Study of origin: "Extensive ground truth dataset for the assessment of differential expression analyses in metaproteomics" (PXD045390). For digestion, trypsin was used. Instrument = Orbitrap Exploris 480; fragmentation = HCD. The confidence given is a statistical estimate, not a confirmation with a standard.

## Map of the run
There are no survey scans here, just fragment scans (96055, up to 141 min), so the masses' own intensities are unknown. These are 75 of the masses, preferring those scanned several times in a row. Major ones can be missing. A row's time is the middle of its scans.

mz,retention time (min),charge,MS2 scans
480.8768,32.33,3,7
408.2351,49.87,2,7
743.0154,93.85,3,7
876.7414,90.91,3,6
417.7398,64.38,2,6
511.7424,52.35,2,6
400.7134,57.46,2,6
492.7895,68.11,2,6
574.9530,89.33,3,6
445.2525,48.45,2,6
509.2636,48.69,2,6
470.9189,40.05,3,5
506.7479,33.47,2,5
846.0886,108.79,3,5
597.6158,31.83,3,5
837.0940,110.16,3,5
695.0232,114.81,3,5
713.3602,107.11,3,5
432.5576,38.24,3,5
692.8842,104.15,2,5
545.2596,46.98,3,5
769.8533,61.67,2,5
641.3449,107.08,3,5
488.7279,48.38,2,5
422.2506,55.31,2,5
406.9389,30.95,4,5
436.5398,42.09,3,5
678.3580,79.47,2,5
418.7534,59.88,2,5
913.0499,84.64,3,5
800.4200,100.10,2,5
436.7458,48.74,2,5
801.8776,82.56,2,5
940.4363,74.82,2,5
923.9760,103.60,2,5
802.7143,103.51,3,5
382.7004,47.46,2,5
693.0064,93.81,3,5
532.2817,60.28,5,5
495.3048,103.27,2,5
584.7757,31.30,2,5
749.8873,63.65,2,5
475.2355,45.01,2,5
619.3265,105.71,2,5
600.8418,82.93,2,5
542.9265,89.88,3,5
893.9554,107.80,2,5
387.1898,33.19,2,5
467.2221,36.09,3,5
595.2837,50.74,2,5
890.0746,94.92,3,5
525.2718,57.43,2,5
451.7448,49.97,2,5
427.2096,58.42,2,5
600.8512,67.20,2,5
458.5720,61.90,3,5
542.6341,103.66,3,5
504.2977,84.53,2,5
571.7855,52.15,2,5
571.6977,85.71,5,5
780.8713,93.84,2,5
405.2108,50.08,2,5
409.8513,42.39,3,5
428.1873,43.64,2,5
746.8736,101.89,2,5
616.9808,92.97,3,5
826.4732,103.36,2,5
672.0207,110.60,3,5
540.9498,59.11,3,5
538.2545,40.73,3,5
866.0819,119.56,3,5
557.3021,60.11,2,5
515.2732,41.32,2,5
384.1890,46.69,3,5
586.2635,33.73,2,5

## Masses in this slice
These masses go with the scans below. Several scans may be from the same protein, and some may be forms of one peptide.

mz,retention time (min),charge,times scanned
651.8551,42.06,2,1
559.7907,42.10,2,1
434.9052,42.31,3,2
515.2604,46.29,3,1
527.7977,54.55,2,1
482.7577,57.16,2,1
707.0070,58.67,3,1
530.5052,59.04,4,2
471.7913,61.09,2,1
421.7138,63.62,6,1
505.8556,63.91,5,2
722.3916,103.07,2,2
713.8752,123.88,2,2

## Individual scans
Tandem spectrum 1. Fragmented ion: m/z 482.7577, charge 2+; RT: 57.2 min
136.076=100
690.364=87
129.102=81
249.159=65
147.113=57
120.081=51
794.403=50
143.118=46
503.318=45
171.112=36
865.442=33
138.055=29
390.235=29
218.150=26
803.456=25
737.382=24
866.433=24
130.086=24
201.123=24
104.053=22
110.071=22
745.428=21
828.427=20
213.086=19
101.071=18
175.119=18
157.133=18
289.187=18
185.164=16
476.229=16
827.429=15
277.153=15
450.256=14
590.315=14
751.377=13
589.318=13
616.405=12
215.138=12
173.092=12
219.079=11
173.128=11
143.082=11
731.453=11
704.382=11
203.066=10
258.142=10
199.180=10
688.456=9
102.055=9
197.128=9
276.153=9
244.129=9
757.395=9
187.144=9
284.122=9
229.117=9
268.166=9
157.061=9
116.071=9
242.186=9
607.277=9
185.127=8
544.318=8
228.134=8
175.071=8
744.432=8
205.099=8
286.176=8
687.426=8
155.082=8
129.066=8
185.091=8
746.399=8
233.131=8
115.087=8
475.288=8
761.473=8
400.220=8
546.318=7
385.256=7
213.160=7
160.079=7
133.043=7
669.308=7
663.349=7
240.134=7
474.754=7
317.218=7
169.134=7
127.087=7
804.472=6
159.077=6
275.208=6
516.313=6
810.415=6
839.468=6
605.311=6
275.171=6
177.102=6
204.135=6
Fragment matches:
147.113  y1+
218.150  y2+
317.218  y3+
475.288  y5+
590.315  y6+
737.382  y7+
794.403  y8+
865.442  y9+
171.112  b2+
228.134  b3+
129.102  y1-H2O+
130.086  y1-NH3+
201.123  y2-NH3+
143.118  a2+
240.134  ASV-H2O internal
258.142  ASV internal
120.081  imm F
Proposed peptide: VAGFDASVAK
Conf.: secure, 99%
Close rivals: none
Protein: Pyrroline-5-carboxylate reductase (proC, Q1M3U8, Rhizobium johnstonii)
Another precursor seems to contribute: LKQSSPDAILTAAK (3+), giving b2+ 242.186, y3+ 289.187, y4+ 390.235, y5+ 503.318, y6+ 616.405, b8+ 827.429

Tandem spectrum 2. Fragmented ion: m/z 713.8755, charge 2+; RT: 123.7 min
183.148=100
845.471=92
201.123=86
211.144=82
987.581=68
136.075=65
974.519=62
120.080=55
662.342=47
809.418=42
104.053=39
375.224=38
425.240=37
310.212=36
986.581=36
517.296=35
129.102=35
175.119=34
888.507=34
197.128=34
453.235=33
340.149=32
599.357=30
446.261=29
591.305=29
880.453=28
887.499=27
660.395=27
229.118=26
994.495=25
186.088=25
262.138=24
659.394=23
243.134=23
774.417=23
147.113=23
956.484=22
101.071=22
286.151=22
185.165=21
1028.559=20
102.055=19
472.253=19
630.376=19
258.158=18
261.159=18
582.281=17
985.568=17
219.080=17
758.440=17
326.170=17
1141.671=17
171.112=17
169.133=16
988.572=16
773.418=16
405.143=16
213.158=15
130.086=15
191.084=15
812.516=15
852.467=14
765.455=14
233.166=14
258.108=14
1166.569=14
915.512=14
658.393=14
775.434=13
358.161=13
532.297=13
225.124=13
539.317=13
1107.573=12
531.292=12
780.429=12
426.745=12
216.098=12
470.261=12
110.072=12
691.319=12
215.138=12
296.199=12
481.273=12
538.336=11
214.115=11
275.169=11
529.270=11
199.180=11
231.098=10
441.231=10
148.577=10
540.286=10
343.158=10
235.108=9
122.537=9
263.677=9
Fragment matches:
147.113  y1+
262.138  y2+
375.224  y3+
446.261  y4+
517.296  y5+
630.376  y6+
758.440  y7+
845.471  y8+
974.519  y9+
225.124  b2+
340.149  b3+
453.235  b4+
582.281  b5+
129.102  y1-H2O+
130.086  y1-NH3+
197.128  a2+
425.240  a4+
358.161  DLE internal
101.071  imm Q
102.055  imm E
Proposed peptide: [-17.0265]-QIDLESQIAALDK
Conf.: secure, 99%
Close rivals: none
Protein: Phage-related protein (RL3579, Q1MDA9, Rhizobium johnstonii)
Another precursor seems to contribute: DIPIVIDPVMIAK (2+), giving b2+ 229.118, b3+ 326.170, y6+ 658.393, y7+ 773.418, y9+ 985.568

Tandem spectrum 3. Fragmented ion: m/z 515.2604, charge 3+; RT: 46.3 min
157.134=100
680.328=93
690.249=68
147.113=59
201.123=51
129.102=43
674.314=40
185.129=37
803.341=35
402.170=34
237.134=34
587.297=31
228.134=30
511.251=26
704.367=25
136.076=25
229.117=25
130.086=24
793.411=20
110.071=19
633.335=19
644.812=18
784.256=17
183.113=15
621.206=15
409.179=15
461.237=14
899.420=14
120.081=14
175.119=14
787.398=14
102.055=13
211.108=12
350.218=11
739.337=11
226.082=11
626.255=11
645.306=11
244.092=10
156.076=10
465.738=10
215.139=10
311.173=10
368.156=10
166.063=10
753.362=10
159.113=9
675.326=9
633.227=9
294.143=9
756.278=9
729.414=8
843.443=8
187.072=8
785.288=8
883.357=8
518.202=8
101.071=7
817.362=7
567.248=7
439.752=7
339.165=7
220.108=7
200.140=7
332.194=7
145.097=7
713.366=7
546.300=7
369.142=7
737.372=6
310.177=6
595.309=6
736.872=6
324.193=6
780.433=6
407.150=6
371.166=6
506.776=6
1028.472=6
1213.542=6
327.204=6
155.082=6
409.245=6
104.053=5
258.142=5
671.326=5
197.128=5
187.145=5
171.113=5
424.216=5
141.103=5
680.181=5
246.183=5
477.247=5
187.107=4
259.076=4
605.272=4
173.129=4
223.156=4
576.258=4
Fragment matches:
147.113  y1+
332.194  y3+
461.237  y4+
576.258  y5+
587.297  y10++
644.812  y11++
680.328  y12++
736.872  y13++
185.129  b2+
129.102  y1-H2O+
130.086  y1-NH3+
258.142  y2-NH3+
424.216  b5-H2O+
157.134  a2+
101.071  imm Q
102.055  imm E
737.372  y13++ 13C
Proposed peptide: ALADAREQLDEGQK
Conf.: secure, 99%
Close rivals: none
Protein: Phage-related protein (RL3579, Q1MDA9, Rhizobium johnstonii)
Another precursor seems to contribute: EVLGDM[+15.9949]SGAH (2+), giving y1+ 156.076, b2+ 229.117, y4+ 371.166, y5+ 518.202, y6+ 633.227, y7+ 690.249, y8+ 803.341

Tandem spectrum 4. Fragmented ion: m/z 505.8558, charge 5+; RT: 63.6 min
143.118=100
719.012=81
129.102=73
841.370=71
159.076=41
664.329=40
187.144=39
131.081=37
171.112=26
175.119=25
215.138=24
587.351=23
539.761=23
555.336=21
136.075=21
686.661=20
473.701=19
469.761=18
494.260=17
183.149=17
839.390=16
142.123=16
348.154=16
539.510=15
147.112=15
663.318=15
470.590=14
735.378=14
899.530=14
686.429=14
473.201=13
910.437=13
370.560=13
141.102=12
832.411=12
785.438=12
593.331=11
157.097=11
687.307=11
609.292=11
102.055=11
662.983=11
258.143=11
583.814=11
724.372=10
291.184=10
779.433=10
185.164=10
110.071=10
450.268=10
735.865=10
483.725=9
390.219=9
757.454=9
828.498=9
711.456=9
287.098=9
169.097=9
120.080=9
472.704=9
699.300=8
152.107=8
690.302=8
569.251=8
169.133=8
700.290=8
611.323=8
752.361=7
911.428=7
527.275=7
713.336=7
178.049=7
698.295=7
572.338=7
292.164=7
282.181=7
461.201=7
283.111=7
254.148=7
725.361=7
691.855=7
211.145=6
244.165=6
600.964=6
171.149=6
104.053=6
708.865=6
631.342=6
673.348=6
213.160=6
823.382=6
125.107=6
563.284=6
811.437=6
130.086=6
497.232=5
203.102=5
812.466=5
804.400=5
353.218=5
Fragment matches:
175.119  y1+
291.184  y4++
469.761  y7++
527.275  y8++
583.814  y9++
691.855  y11++
735.378  y12++
832.411  y14++
600.964  y15+++
662.983  y17+++
686.661  y18+++
719.012  y19+++
215.138  b2+
254.148  b3-H2O+
353.218  b4-H2O+
450.268  b5-H2O+
187.144  a2+
244.165  a3+
258.143  TGV internal
102.055  imm E
110.071  imm H
663.318  y17+++ 13C
Proposed peptide: LTGVPAGEHGHSSELDELDRLHR
Conf.: secure, 99%
Close rivals: none
Protein: Phage-related protein (RL3579, Q1MDA9, Rhizobium johnstonii)
Another precursor seems to contribute: DGNMVFAEK (2+), giving y1+ 147.112, b3+ 287.098, y4+ 494.260, y5+ 593.331, y6+ 724.372

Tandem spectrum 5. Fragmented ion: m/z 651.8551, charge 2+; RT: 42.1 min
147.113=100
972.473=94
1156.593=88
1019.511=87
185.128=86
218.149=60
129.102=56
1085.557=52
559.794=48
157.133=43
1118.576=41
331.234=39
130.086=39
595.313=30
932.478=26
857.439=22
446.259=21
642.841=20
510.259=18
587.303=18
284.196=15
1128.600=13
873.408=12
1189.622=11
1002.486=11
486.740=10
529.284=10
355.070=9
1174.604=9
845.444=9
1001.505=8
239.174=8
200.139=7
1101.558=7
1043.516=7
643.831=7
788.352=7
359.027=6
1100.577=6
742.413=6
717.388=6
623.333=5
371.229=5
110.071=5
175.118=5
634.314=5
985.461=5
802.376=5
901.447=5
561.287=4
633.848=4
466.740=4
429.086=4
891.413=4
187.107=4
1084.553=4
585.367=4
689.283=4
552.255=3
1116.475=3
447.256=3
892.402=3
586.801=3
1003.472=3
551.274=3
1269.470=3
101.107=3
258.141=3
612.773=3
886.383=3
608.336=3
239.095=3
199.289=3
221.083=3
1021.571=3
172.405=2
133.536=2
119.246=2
Fragment matches:
147.113  y1+
218.149  y2+
331.234  y3+
446.259  y4+
561.287  y5+
717.388  y6+
845.444  y7+
932.478  y8+
466.740  y8++
1019.511  y9+
510.259  y9++
1118.576  y10+
559.794  y10++
1189.622  y11+
595.313  y11++
185.128  b2+
284.196  b3+
371.229  b4+
742.413  b7+
857.439  b8+
972.473  b9+
486.740  b9++
1085.557  b10+
1156.593  b11+
129.102  y1-H2O+
130.086  y1-NH3+
200.139  y2-H2O+
1001.505  y9-H2O+
1002.486  y9-NH3+
1100.577  y10-H2O+
1101.558  y10-NH3+
551.274  y10-NH3++
586.801  y11-NH3++
157.133  a2+
1128.600  a11+
187.107  VS internal
101.107  imm K
Proposed peptide: LAVSSQRDDLAK
Conf.: secure, 99%
Close rivals: none
Protein: Phage-related protein (RL3579, Q1MDA9, Rhizobium johnstonii)

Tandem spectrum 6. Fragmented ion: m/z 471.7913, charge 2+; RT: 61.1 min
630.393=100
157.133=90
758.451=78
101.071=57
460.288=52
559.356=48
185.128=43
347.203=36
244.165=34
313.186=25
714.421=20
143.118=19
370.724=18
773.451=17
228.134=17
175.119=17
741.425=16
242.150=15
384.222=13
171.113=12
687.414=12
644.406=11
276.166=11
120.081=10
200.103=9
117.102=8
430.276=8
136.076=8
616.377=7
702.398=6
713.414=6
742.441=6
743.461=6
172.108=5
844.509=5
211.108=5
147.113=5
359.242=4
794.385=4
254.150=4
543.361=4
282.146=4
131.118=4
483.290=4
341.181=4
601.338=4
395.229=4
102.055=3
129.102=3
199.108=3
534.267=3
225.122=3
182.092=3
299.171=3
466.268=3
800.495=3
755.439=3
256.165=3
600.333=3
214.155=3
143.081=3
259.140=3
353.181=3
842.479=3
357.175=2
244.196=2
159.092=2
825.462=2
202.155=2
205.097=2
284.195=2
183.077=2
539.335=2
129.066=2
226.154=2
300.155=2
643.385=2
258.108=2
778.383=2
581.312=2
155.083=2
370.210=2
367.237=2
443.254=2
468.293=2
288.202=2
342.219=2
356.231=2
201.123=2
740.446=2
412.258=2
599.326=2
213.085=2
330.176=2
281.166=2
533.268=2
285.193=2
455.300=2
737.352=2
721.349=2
Fragment matches:
175.119  y1+
276.166  y2+
347.203  y3+
460.288  y4+
559.356  y5+
630.393  y6+
758.451  y7+
185.128  b2+
313.186  b3+
384.222  b4+
483.290  b5+
259.140  y2-NH3+
330.176  y3-NH3+
740.446  y7-H2O+
741.425  y7-NH3+
370.724  y7-H2O++
466.268  b5-NH3+
157.133  a2+
285.193  a3+
356.231  a4+
455.300  a5+
143.118  AV-CO internal
171.113  AV internal
172.108  QA-CO internal
200.103  QA internal
214.155  LQ-CO internal
242.150  LQ internal
284.195  AVL internal
299.171  QAV internal
412.258  LQAV internal
101.071  imm Q
Proposed peptide: ALQAVLATR
Conf.: secure, 99%
Close rivals: none
Protein: Phage-related protein (RL3579, Q1MDA9, Rhizobium johnstonii)

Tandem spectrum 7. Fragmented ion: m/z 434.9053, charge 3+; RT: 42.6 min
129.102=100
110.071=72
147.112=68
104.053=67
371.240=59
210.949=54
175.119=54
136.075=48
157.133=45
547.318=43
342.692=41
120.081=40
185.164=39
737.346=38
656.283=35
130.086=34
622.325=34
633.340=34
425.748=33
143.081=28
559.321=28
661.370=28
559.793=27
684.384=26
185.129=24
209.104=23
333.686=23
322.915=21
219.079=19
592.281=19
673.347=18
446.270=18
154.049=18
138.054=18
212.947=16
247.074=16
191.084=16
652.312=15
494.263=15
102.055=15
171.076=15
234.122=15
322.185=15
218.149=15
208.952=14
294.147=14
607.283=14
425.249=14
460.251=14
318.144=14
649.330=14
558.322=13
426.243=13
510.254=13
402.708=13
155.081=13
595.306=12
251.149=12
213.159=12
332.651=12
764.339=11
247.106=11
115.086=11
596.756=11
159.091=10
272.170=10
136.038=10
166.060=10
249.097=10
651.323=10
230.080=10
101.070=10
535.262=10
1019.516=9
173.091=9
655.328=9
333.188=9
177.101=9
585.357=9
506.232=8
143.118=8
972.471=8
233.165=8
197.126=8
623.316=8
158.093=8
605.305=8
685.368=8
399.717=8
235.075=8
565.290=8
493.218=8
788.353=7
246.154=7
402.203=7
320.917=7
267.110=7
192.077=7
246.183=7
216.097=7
The same neutral mass as scan 5, in a different charge state. The peaks in common include scan 5's b2+, b9+, y1+, y2+, y9+, y9++, y10++ and y11++.
Fragment matches:
147.112  y1+
218.149  y2+
1019.516  y9+
510.254  y9++
559.793  y10++
595.306  y11++
185.129  b2+
972.471  b9+
129.102  y1-H2O+
130.086  y1-NH3+
157.133  a2+
101.070  imm Q
Proposed peptide: LAVSSQRDDLAK
Conf.: probable, 90%
Close rivals: none
Protein: Phage-related protein (RL3579, Q1MDA9, Rhizobium johnstonii)

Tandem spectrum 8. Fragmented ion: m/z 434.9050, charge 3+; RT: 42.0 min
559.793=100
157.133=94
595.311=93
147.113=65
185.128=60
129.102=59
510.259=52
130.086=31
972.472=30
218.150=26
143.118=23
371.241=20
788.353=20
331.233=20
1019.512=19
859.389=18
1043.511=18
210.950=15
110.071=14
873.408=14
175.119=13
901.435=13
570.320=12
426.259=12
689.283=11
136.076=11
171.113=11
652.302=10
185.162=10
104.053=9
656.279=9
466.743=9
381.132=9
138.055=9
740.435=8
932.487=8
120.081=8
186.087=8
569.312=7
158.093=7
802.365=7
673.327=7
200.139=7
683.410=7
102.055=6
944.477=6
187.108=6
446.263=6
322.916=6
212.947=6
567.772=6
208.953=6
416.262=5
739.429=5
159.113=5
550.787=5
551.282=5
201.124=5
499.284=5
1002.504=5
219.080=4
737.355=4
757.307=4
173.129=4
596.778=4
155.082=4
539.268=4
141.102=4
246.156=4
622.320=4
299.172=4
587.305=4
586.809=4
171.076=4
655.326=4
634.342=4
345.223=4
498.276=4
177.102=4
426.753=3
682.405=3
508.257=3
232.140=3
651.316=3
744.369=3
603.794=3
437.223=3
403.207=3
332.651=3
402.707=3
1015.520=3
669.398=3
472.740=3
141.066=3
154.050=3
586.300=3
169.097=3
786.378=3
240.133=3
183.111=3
Same precursor as scan 7. The peaks in common include that scan's b2+, b9+, y1+, y2+, y9+, y9++, y10++ and y11++.
Fragment matches:
147.113  y1+
218.150  y2+
331.233  y3+
446.263  y4+
932.487  y8+
466.743  y8++
1019.512  y9+
510.259  y9++
559.793  y10++
595.311  y11++
185.128  b2+
972.472  b9+
129.102  y1-H2O+
130.086  y1-NH3+
200.139  y2-H2O+
201.124  y2-NH3+
550.787  y10-H2O++
551.282  y10-NH3++
157.133  a2+
944.477  a9+
143.118  AV-CO internal
159.113  VS-CO internal
169.097  VS-H2O internal
171.113  AV internal
187.108  VS internal
Proposed peptide: LAVSSQRDDLAK
Conf.: secure, 99%
Close rivals: none
Protein: Phage-related protein (RL3579, Q1MDA9, Rhizobium johnstonii)

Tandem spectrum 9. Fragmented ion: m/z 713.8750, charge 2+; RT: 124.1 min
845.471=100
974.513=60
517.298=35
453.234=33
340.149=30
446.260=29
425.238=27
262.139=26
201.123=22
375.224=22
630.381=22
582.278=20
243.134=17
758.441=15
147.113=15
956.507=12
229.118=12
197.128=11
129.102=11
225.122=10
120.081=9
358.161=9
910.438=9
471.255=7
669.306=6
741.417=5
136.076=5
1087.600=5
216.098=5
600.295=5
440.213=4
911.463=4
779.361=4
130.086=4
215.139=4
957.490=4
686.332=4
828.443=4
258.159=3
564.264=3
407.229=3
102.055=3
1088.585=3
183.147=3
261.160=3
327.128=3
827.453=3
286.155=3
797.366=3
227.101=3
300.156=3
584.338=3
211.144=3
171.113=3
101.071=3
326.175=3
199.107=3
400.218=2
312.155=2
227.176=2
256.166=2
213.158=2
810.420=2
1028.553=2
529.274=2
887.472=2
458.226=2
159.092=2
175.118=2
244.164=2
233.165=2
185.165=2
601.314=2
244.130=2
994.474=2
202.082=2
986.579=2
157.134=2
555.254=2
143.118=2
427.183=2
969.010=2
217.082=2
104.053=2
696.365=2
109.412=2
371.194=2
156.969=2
Same precursor as scan 2 and at about the same time. Recurring here: that scan's y2+, y3+, y4+, y5+, y6+, y7+, y8+ and y9+.
Fragment matches:
147.113  y1+
262.139  y2+
375.224  y3+
446.260  y4+
517.298  y5+
630.381  y6+
758.441  y7+
845.471  y8+
974.513  y9+
1087.600  y10+
225.122  b2+
340.149  b3+
453.234  b4+
582.278  b5+
669.306  b6+
797.366  b7+
129.102  y1-H2O+
130.086  y1-NH3+
244.130  y2-H2O+
741.417  y7-NH3+
827.453  y8-H2O+
828.443  y8-NH3+
956.507  y9-H2O+
957.490  y9-NH3+
564.264  b5-H2O+
779.361  b7-H2O+
197.128  a2+
312.155  a3+
425.238  a4+
201.123  ID-CO internal
215.139  LE-CO internal
216.098  SQ internal
217.082  ES internal
229.118  ID internal
243.134  LE internal
256.166  IAA internal
300.156  ALD internal
358.161  DLE internal
371.194  AALD internal
400.218  SQIA internal
458.226  LESQ internal
101.071  imm Q
102.055  imm E
Proposed peptide: [-17.0265]-QIDLESQIAALDK
Conf.: secure, 99%
Close rivals: none
Protein: Phage-related protein (RL3579, Q1MDA9, Rhizobium johnstonii)

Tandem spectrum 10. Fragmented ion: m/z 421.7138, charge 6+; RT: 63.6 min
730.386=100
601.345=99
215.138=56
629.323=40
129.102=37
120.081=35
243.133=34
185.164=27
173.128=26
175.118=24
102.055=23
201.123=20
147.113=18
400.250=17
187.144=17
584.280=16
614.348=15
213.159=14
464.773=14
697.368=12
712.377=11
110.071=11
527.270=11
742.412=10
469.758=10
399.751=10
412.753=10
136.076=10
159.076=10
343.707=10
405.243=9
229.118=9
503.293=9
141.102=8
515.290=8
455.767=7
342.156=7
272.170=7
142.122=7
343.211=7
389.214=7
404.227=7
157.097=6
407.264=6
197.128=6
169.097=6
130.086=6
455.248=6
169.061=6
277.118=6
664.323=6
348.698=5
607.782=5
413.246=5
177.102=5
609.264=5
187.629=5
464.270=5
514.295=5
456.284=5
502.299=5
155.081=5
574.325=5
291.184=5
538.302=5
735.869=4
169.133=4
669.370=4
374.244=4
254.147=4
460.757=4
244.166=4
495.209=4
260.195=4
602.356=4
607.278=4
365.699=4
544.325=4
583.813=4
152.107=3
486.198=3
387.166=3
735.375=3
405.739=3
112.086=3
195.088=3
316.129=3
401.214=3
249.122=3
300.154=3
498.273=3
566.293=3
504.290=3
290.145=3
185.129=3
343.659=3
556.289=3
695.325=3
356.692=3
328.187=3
Same neutral mass as scan 4, in a different charge state and at about the same time. The peaks in common include that scan's b2+, y1+, y4++, y7++, y8++, y9++ and y12++.
Fragment matches:
175.118  y1+
291.184  y4++
348.698  y5++
405.243  y6++
469.758  y7++
527.270  y8++
583.813  y9++
735.375  y12++
215.138  b2+
460.757  y7-H2O++
197.128  b2-H2O+
254.147  b3-H2O+
187.144  a2+
244.166  a3+
102.055  imm E
110.071  imm H
112.086  imm R-NH3
Proposed peptide: LTGVPAGEHGHSSELDELDRLHR
Conf.: probable, 90%
Close rivals: none
Protein: Phage-related protein (RL3579, Q1MDA9, Rhizobium johnstonii)
Another precursor seems to contribute: VLDLEPR (2+), giving b2+ 213.159, y2+ 272.170, b3+ 328.187, y3+ 401.214, y4+ 514.295, y5+ 629.323, y6+ 742.412

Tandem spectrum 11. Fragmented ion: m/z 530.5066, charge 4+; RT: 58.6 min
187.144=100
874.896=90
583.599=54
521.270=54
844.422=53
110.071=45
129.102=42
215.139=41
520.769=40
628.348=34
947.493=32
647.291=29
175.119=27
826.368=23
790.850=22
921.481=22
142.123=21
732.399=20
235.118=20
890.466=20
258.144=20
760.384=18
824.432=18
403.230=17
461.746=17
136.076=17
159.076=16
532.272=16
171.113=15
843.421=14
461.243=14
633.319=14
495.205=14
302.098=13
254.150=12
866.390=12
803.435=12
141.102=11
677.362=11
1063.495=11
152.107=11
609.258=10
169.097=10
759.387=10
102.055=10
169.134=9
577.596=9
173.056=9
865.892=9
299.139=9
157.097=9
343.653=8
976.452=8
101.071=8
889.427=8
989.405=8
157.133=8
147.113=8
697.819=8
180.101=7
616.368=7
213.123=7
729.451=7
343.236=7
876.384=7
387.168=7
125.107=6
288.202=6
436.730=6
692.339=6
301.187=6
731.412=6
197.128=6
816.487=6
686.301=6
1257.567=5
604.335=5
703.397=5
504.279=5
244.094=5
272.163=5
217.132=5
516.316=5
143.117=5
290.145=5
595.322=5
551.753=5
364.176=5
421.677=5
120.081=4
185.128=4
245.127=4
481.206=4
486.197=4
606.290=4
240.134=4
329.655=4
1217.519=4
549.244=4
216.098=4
Relative to scan 4, the neutral mass is about 406.25 Da lighter. Shared peaks include scan 4's b2+ and y1+. Moved by the same mass, divided by the ion's charge: scan 4's y19+++ to 583.599 (y16+++ here).
Fragment matches:
175.119  y1+
290.145  y2+
403.230  y3+
532.272  y4+
760.384  y6+
889.427  y7+
976.452  y8+
1063.495  y9+
1257.567  y11+
697.819  y12++
790.850  y14++
826.368  y15++
874.896  y16++
583.599  y16+++
215.139  b2+
272.163  b3+
865.892  y16-H2O++
197.128  b2-H2O+
254.150  b3-H2O+
187.144  a2+
129.102  GV-CO internal
141.102  PA-CO internal
157.097  GV internal
159.076  TG internal
169.097  PA internal
240.134  TGV-H2O internal
258.144  TGV internal
549.244  PAGEHG internal
102.055  imm E
110.071  imm H
866.390  y16-H2O++ 13C
Proposed peptide: LTGVPAGEHGHSSELDELDR
Conf.: secure, 99%
Close rivals: none
Protein: Phage-related protein (RL3579, Q1MDA9, Rhizobium johnstonii)

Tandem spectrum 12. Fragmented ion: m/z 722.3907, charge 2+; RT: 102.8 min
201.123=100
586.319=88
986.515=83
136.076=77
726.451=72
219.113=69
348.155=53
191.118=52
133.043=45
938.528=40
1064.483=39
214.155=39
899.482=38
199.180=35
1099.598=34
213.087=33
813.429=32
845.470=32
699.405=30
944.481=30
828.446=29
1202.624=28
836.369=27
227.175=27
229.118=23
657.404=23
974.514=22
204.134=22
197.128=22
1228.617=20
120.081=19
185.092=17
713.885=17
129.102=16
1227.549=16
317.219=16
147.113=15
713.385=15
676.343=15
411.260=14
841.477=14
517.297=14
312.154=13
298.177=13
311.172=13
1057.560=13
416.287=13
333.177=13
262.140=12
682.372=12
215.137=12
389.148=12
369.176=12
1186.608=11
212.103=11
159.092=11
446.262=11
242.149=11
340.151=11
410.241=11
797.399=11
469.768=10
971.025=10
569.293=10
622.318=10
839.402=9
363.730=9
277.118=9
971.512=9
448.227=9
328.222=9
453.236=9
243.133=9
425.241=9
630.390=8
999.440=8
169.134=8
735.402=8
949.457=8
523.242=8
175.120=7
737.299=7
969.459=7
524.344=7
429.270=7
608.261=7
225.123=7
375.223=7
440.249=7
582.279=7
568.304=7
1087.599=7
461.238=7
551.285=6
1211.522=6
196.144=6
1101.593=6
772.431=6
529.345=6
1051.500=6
Against scan 2, the neutral mass is about 17.03 Da heavier. Shared peaks include that scan's y1+, y2+, y3+, y4+, y5+, y8+ and y9+. Shifted by that mass: that scan's b2+ to 242.149.
Fragment matches:
147.113  y1+
262.140  y2+
375.223  y3+
446.262  y4+
517.297  y5+
845.470  y8+
974.514  y9+
1087.599  y10+
1202.624  y11+
242.149  b2+
129.102  y1-H2O+
828.446  y8-NH3+
225.123  b2-NH3+
340.151  b3-NH3+
453.236  b4-NH3+
582.279  b5-NH3+
214.155  a2+
713.385  parent-H2O++
713.885  parent-H2O++ 13C
Proposed peptide: QIDLESQIAALDK
Conf.: secure, 99%
Close rivals: none
Protein: Phage-related protein (RL3579, Q1MDA9, Rhizobium johnstonii)
Another precursor seems to contribute: DIC[+57.0215]PNHVLDYPDPNVVIGK (3+), giving y2+ 204.134, b2+ 229.118, y3+ 317.219, b3+ 389.148, y4+ 416.287, y7+ 726.451, b6+ 737.299, b7+ 836.369, y8+ 841.477, y9+ 938.528, b8+ 949.457, b9+ 1064.483, y10+ 1101.593, b10+ 1227.549

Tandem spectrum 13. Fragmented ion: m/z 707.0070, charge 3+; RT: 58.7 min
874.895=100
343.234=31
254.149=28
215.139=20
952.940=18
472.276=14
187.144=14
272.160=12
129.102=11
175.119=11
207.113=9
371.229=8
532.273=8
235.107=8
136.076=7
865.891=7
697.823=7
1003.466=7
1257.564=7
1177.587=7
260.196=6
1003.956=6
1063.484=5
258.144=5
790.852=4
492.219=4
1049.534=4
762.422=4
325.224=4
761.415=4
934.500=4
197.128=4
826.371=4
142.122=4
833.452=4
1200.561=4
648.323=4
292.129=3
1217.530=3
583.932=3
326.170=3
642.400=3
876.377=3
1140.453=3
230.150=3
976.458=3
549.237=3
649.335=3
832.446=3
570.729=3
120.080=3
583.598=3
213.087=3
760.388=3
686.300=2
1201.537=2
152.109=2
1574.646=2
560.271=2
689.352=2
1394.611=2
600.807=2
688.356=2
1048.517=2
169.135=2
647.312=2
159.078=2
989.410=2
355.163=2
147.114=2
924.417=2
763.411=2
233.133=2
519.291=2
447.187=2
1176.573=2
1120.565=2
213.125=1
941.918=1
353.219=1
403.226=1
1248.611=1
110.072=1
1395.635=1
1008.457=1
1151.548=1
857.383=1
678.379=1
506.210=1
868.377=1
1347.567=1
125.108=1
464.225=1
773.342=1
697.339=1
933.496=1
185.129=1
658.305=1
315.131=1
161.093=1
Same neutral mass as scan 11, in a different charge state and at about the same time. Shared peaks include that scan's y6+, y8+, y9+, y11+, y12++, y14++, y15++ and y16++.
Fragment matches:
175.119  y1+
403.226  y3+
532.273  y4+
760.388  y6+
976.458  y8+
1063.484  y9+
1200.561  y10+
1257.564  y11+
1394.611  y12+
697.823  y12++
790.852  y14++
826.371  y15++
874.895  y16++
924.417  y17++
952.940  y18++
1003.466  y19++
215.139  b2+
272.160  b3+
371.229  b4+
865.891  y16-H2O++
197.128  b2-H2O+
254.149  b3-H2O+
353.219  b4-H2O+
187.144  a2+
343.234  a4+
258.144  TGV internal
355.163  PAGE internal
492.219  PAGEH internal
110.072  imm H
Proposed peptide: LTGVPAGEHGHSSELDELDR
Conf.: secure, 99%
Close rivals: none
Protein: Phage-related protein (RL3579, Q1MDA9, Rhizobium johnstonii)
Another precursor seems to contribute: YAGADTALETTAAR (2+), giving b2+ 235.107, b3+ 292.129, y5+ 519.291, y7+ 761.415, y8+ 832.446, y9+ 933.496

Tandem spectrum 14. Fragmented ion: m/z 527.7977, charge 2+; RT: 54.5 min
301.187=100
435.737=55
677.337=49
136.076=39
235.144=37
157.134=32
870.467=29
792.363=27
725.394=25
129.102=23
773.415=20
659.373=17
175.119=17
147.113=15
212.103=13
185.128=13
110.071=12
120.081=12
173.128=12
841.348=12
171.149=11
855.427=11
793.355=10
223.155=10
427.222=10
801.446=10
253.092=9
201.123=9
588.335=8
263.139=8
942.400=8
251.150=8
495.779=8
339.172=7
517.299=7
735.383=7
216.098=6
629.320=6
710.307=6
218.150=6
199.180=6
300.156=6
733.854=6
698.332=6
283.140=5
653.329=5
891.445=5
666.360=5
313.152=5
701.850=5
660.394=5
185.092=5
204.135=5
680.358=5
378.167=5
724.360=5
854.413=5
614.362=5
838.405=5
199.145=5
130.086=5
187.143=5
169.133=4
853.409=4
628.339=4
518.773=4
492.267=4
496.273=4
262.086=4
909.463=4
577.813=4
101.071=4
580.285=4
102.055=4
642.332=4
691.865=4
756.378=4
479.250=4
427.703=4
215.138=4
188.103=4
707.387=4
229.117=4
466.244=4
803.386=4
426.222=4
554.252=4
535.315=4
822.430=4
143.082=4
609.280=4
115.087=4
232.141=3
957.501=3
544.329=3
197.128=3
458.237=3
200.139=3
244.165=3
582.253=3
Fragment matches:
147.113  y1+
218.150  y2+
517.299  y5+
588.335  y6+
659.373  y7+
773.415  y8+
870.467  y9+
435.737  y9++
185.128  b2+
129.102  y1-H2O+
130.086  y1-NH3+
200.139  y2-H2O+
201.123  y2-NH3+
427.222  y9-NH3++
157.134  a2+
283.140  PNA internal
300.156  AEV internal
554.252  PNAAAE internal
102.055  imm E
Proposed peptide: ALPNAAAEVAK
Conf.: secure, 99%
Close rivals: none
Protein: Pyrroline-5-carboxylate reductase (proC, Q1M3U8, Rhizobium johnstonii)
Another precursor seems to contribute: YVDPNFSGR (2+), giving y1+ 175.119, y2+ 232.141, b2+ 263.139, b3+ 378.167, y5+ 580.285, y6+ 677.337, y7+ 792.363

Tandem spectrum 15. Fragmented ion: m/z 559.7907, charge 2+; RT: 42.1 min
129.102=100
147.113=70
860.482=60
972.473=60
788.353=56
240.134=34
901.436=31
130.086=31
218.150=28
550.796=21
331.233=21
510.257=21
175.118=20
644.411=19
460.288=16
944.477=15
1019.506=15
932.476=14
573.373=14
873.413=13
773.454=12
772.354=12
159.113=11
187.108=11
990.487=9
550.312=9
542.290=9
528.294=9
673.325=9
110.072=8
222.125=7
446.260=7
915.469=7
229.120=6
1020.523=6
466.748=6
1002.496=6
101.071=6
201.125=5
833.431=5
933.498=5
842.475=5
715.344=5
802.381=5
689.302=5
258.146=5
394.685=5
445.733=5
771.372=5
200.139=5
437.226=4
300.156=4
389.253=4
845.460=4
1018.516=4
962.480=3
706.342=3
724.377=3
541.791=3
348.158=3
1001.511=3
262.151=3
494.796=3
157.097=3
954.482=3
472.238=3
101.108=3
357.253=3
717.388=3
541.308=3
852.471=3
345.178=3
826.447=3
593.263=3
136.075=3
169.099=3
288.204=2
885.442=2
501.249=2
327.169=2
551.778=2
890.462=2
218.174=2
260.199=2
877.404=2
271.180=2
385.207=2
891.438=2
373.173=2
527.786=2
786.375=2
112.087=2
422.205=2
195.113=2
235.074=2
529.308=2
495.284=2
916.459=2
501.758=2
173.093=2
Relative to scan 8, this peptide measures about 184.13 Da lighter. Recurring here: scan 8's y1+, y2+, y3+, y4+, y8+, y8++, y9+ and y9++. Shifted by that mass: that scan's b9+ to 788.353 (b7+ here).
Fragment matches:
147.113  y1+
218.150  y2+
331.233  y3+
446.260  y4+
717.388  y6+
932.476  y8+
466.748  y8++
1019.506  y9+
510.257  y9++
187.108  b2+
673.325  b6+
788.353  b7+
901.436  b8+
972.473  b9+
129.102  y1-H2O+
130.086  y1-NH3+
200.139  y2-H2O+
201.125  y2-NH3+
501.249  y9-H2O++
169.099  b2-H2O+
159.113  a2+
944.477  a9+
229.120  DL internal
300.156  DLA internal
101.071  imm Q
101.108  imm K
112.087  imm R-NH3
Proposed peptide: VSSQRDDLAK
Conf.: secure, 99%
Close rivals: none
Protein: Phage-related protein (RL3579, Q1MDA9, Rhizobium johnstonii)

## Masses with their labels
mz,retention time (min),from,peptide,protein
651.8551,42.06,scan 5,LAVSSQRDDLAK,Phage-related protein (Q1MDA9)
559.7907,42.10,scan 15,VSSQRDDLAK,Phage-related protein (Q1MDA9)
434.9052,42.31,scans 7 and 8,LAVSSQRDDLAK,Phage-related protein (Q1MDA9)
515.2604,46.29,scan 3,ALADAREQLDEGQK,Phage-related protein (Q1MDA9)
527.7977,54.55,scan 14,ALPNAAAEVAK,proC
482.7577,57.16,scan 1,VAGFDASVAK,proC
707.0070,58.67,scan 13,LTGVPAGEHGHSSELDELDR,Phage-related protein (Q1MDA9)
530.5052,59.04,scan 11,LTGVPAGEHGHSSELDELDR,Phage-related protein (Q1MDA9)
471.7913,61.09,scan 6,ALQAVLATR,Phage-related protein (Q1MDA9)
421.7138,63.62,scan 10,LTGVPAGEHGHSSELDELDRLHR,Phage-related protein (Q1MDA9)
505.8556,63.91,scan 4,LTGVPAGEHGHSSELDELDRLHR,Phage-related protein (Q1MDA9)
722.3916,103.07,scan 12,QIDLESQIAALDK,Phage-related protein (Q1MDA9)
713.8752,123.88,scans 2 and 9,[-17.0265]-QIDLESQIAALDK,Phage-related protein (Q1MDA9)

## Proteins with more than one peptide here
- Scans 1 and 14: 2 peptides of Pyrroline-5-carboxylate reductase (proC, Q1M3U8, Rhizobium johnstonii). These scans cover residues 111-121 and 239-248 of its 264 residues.
- Scans 2, 3, 4, 5, 6, 7, 8, 9, 10, 11, 12, 13 and 15: 7 peptides of Phage-related protein (RL3579, Q1MDA9, Rhizobium johnstonii). These scans cover residues 251-262, 268-303 and 347-369 of its 385 residues.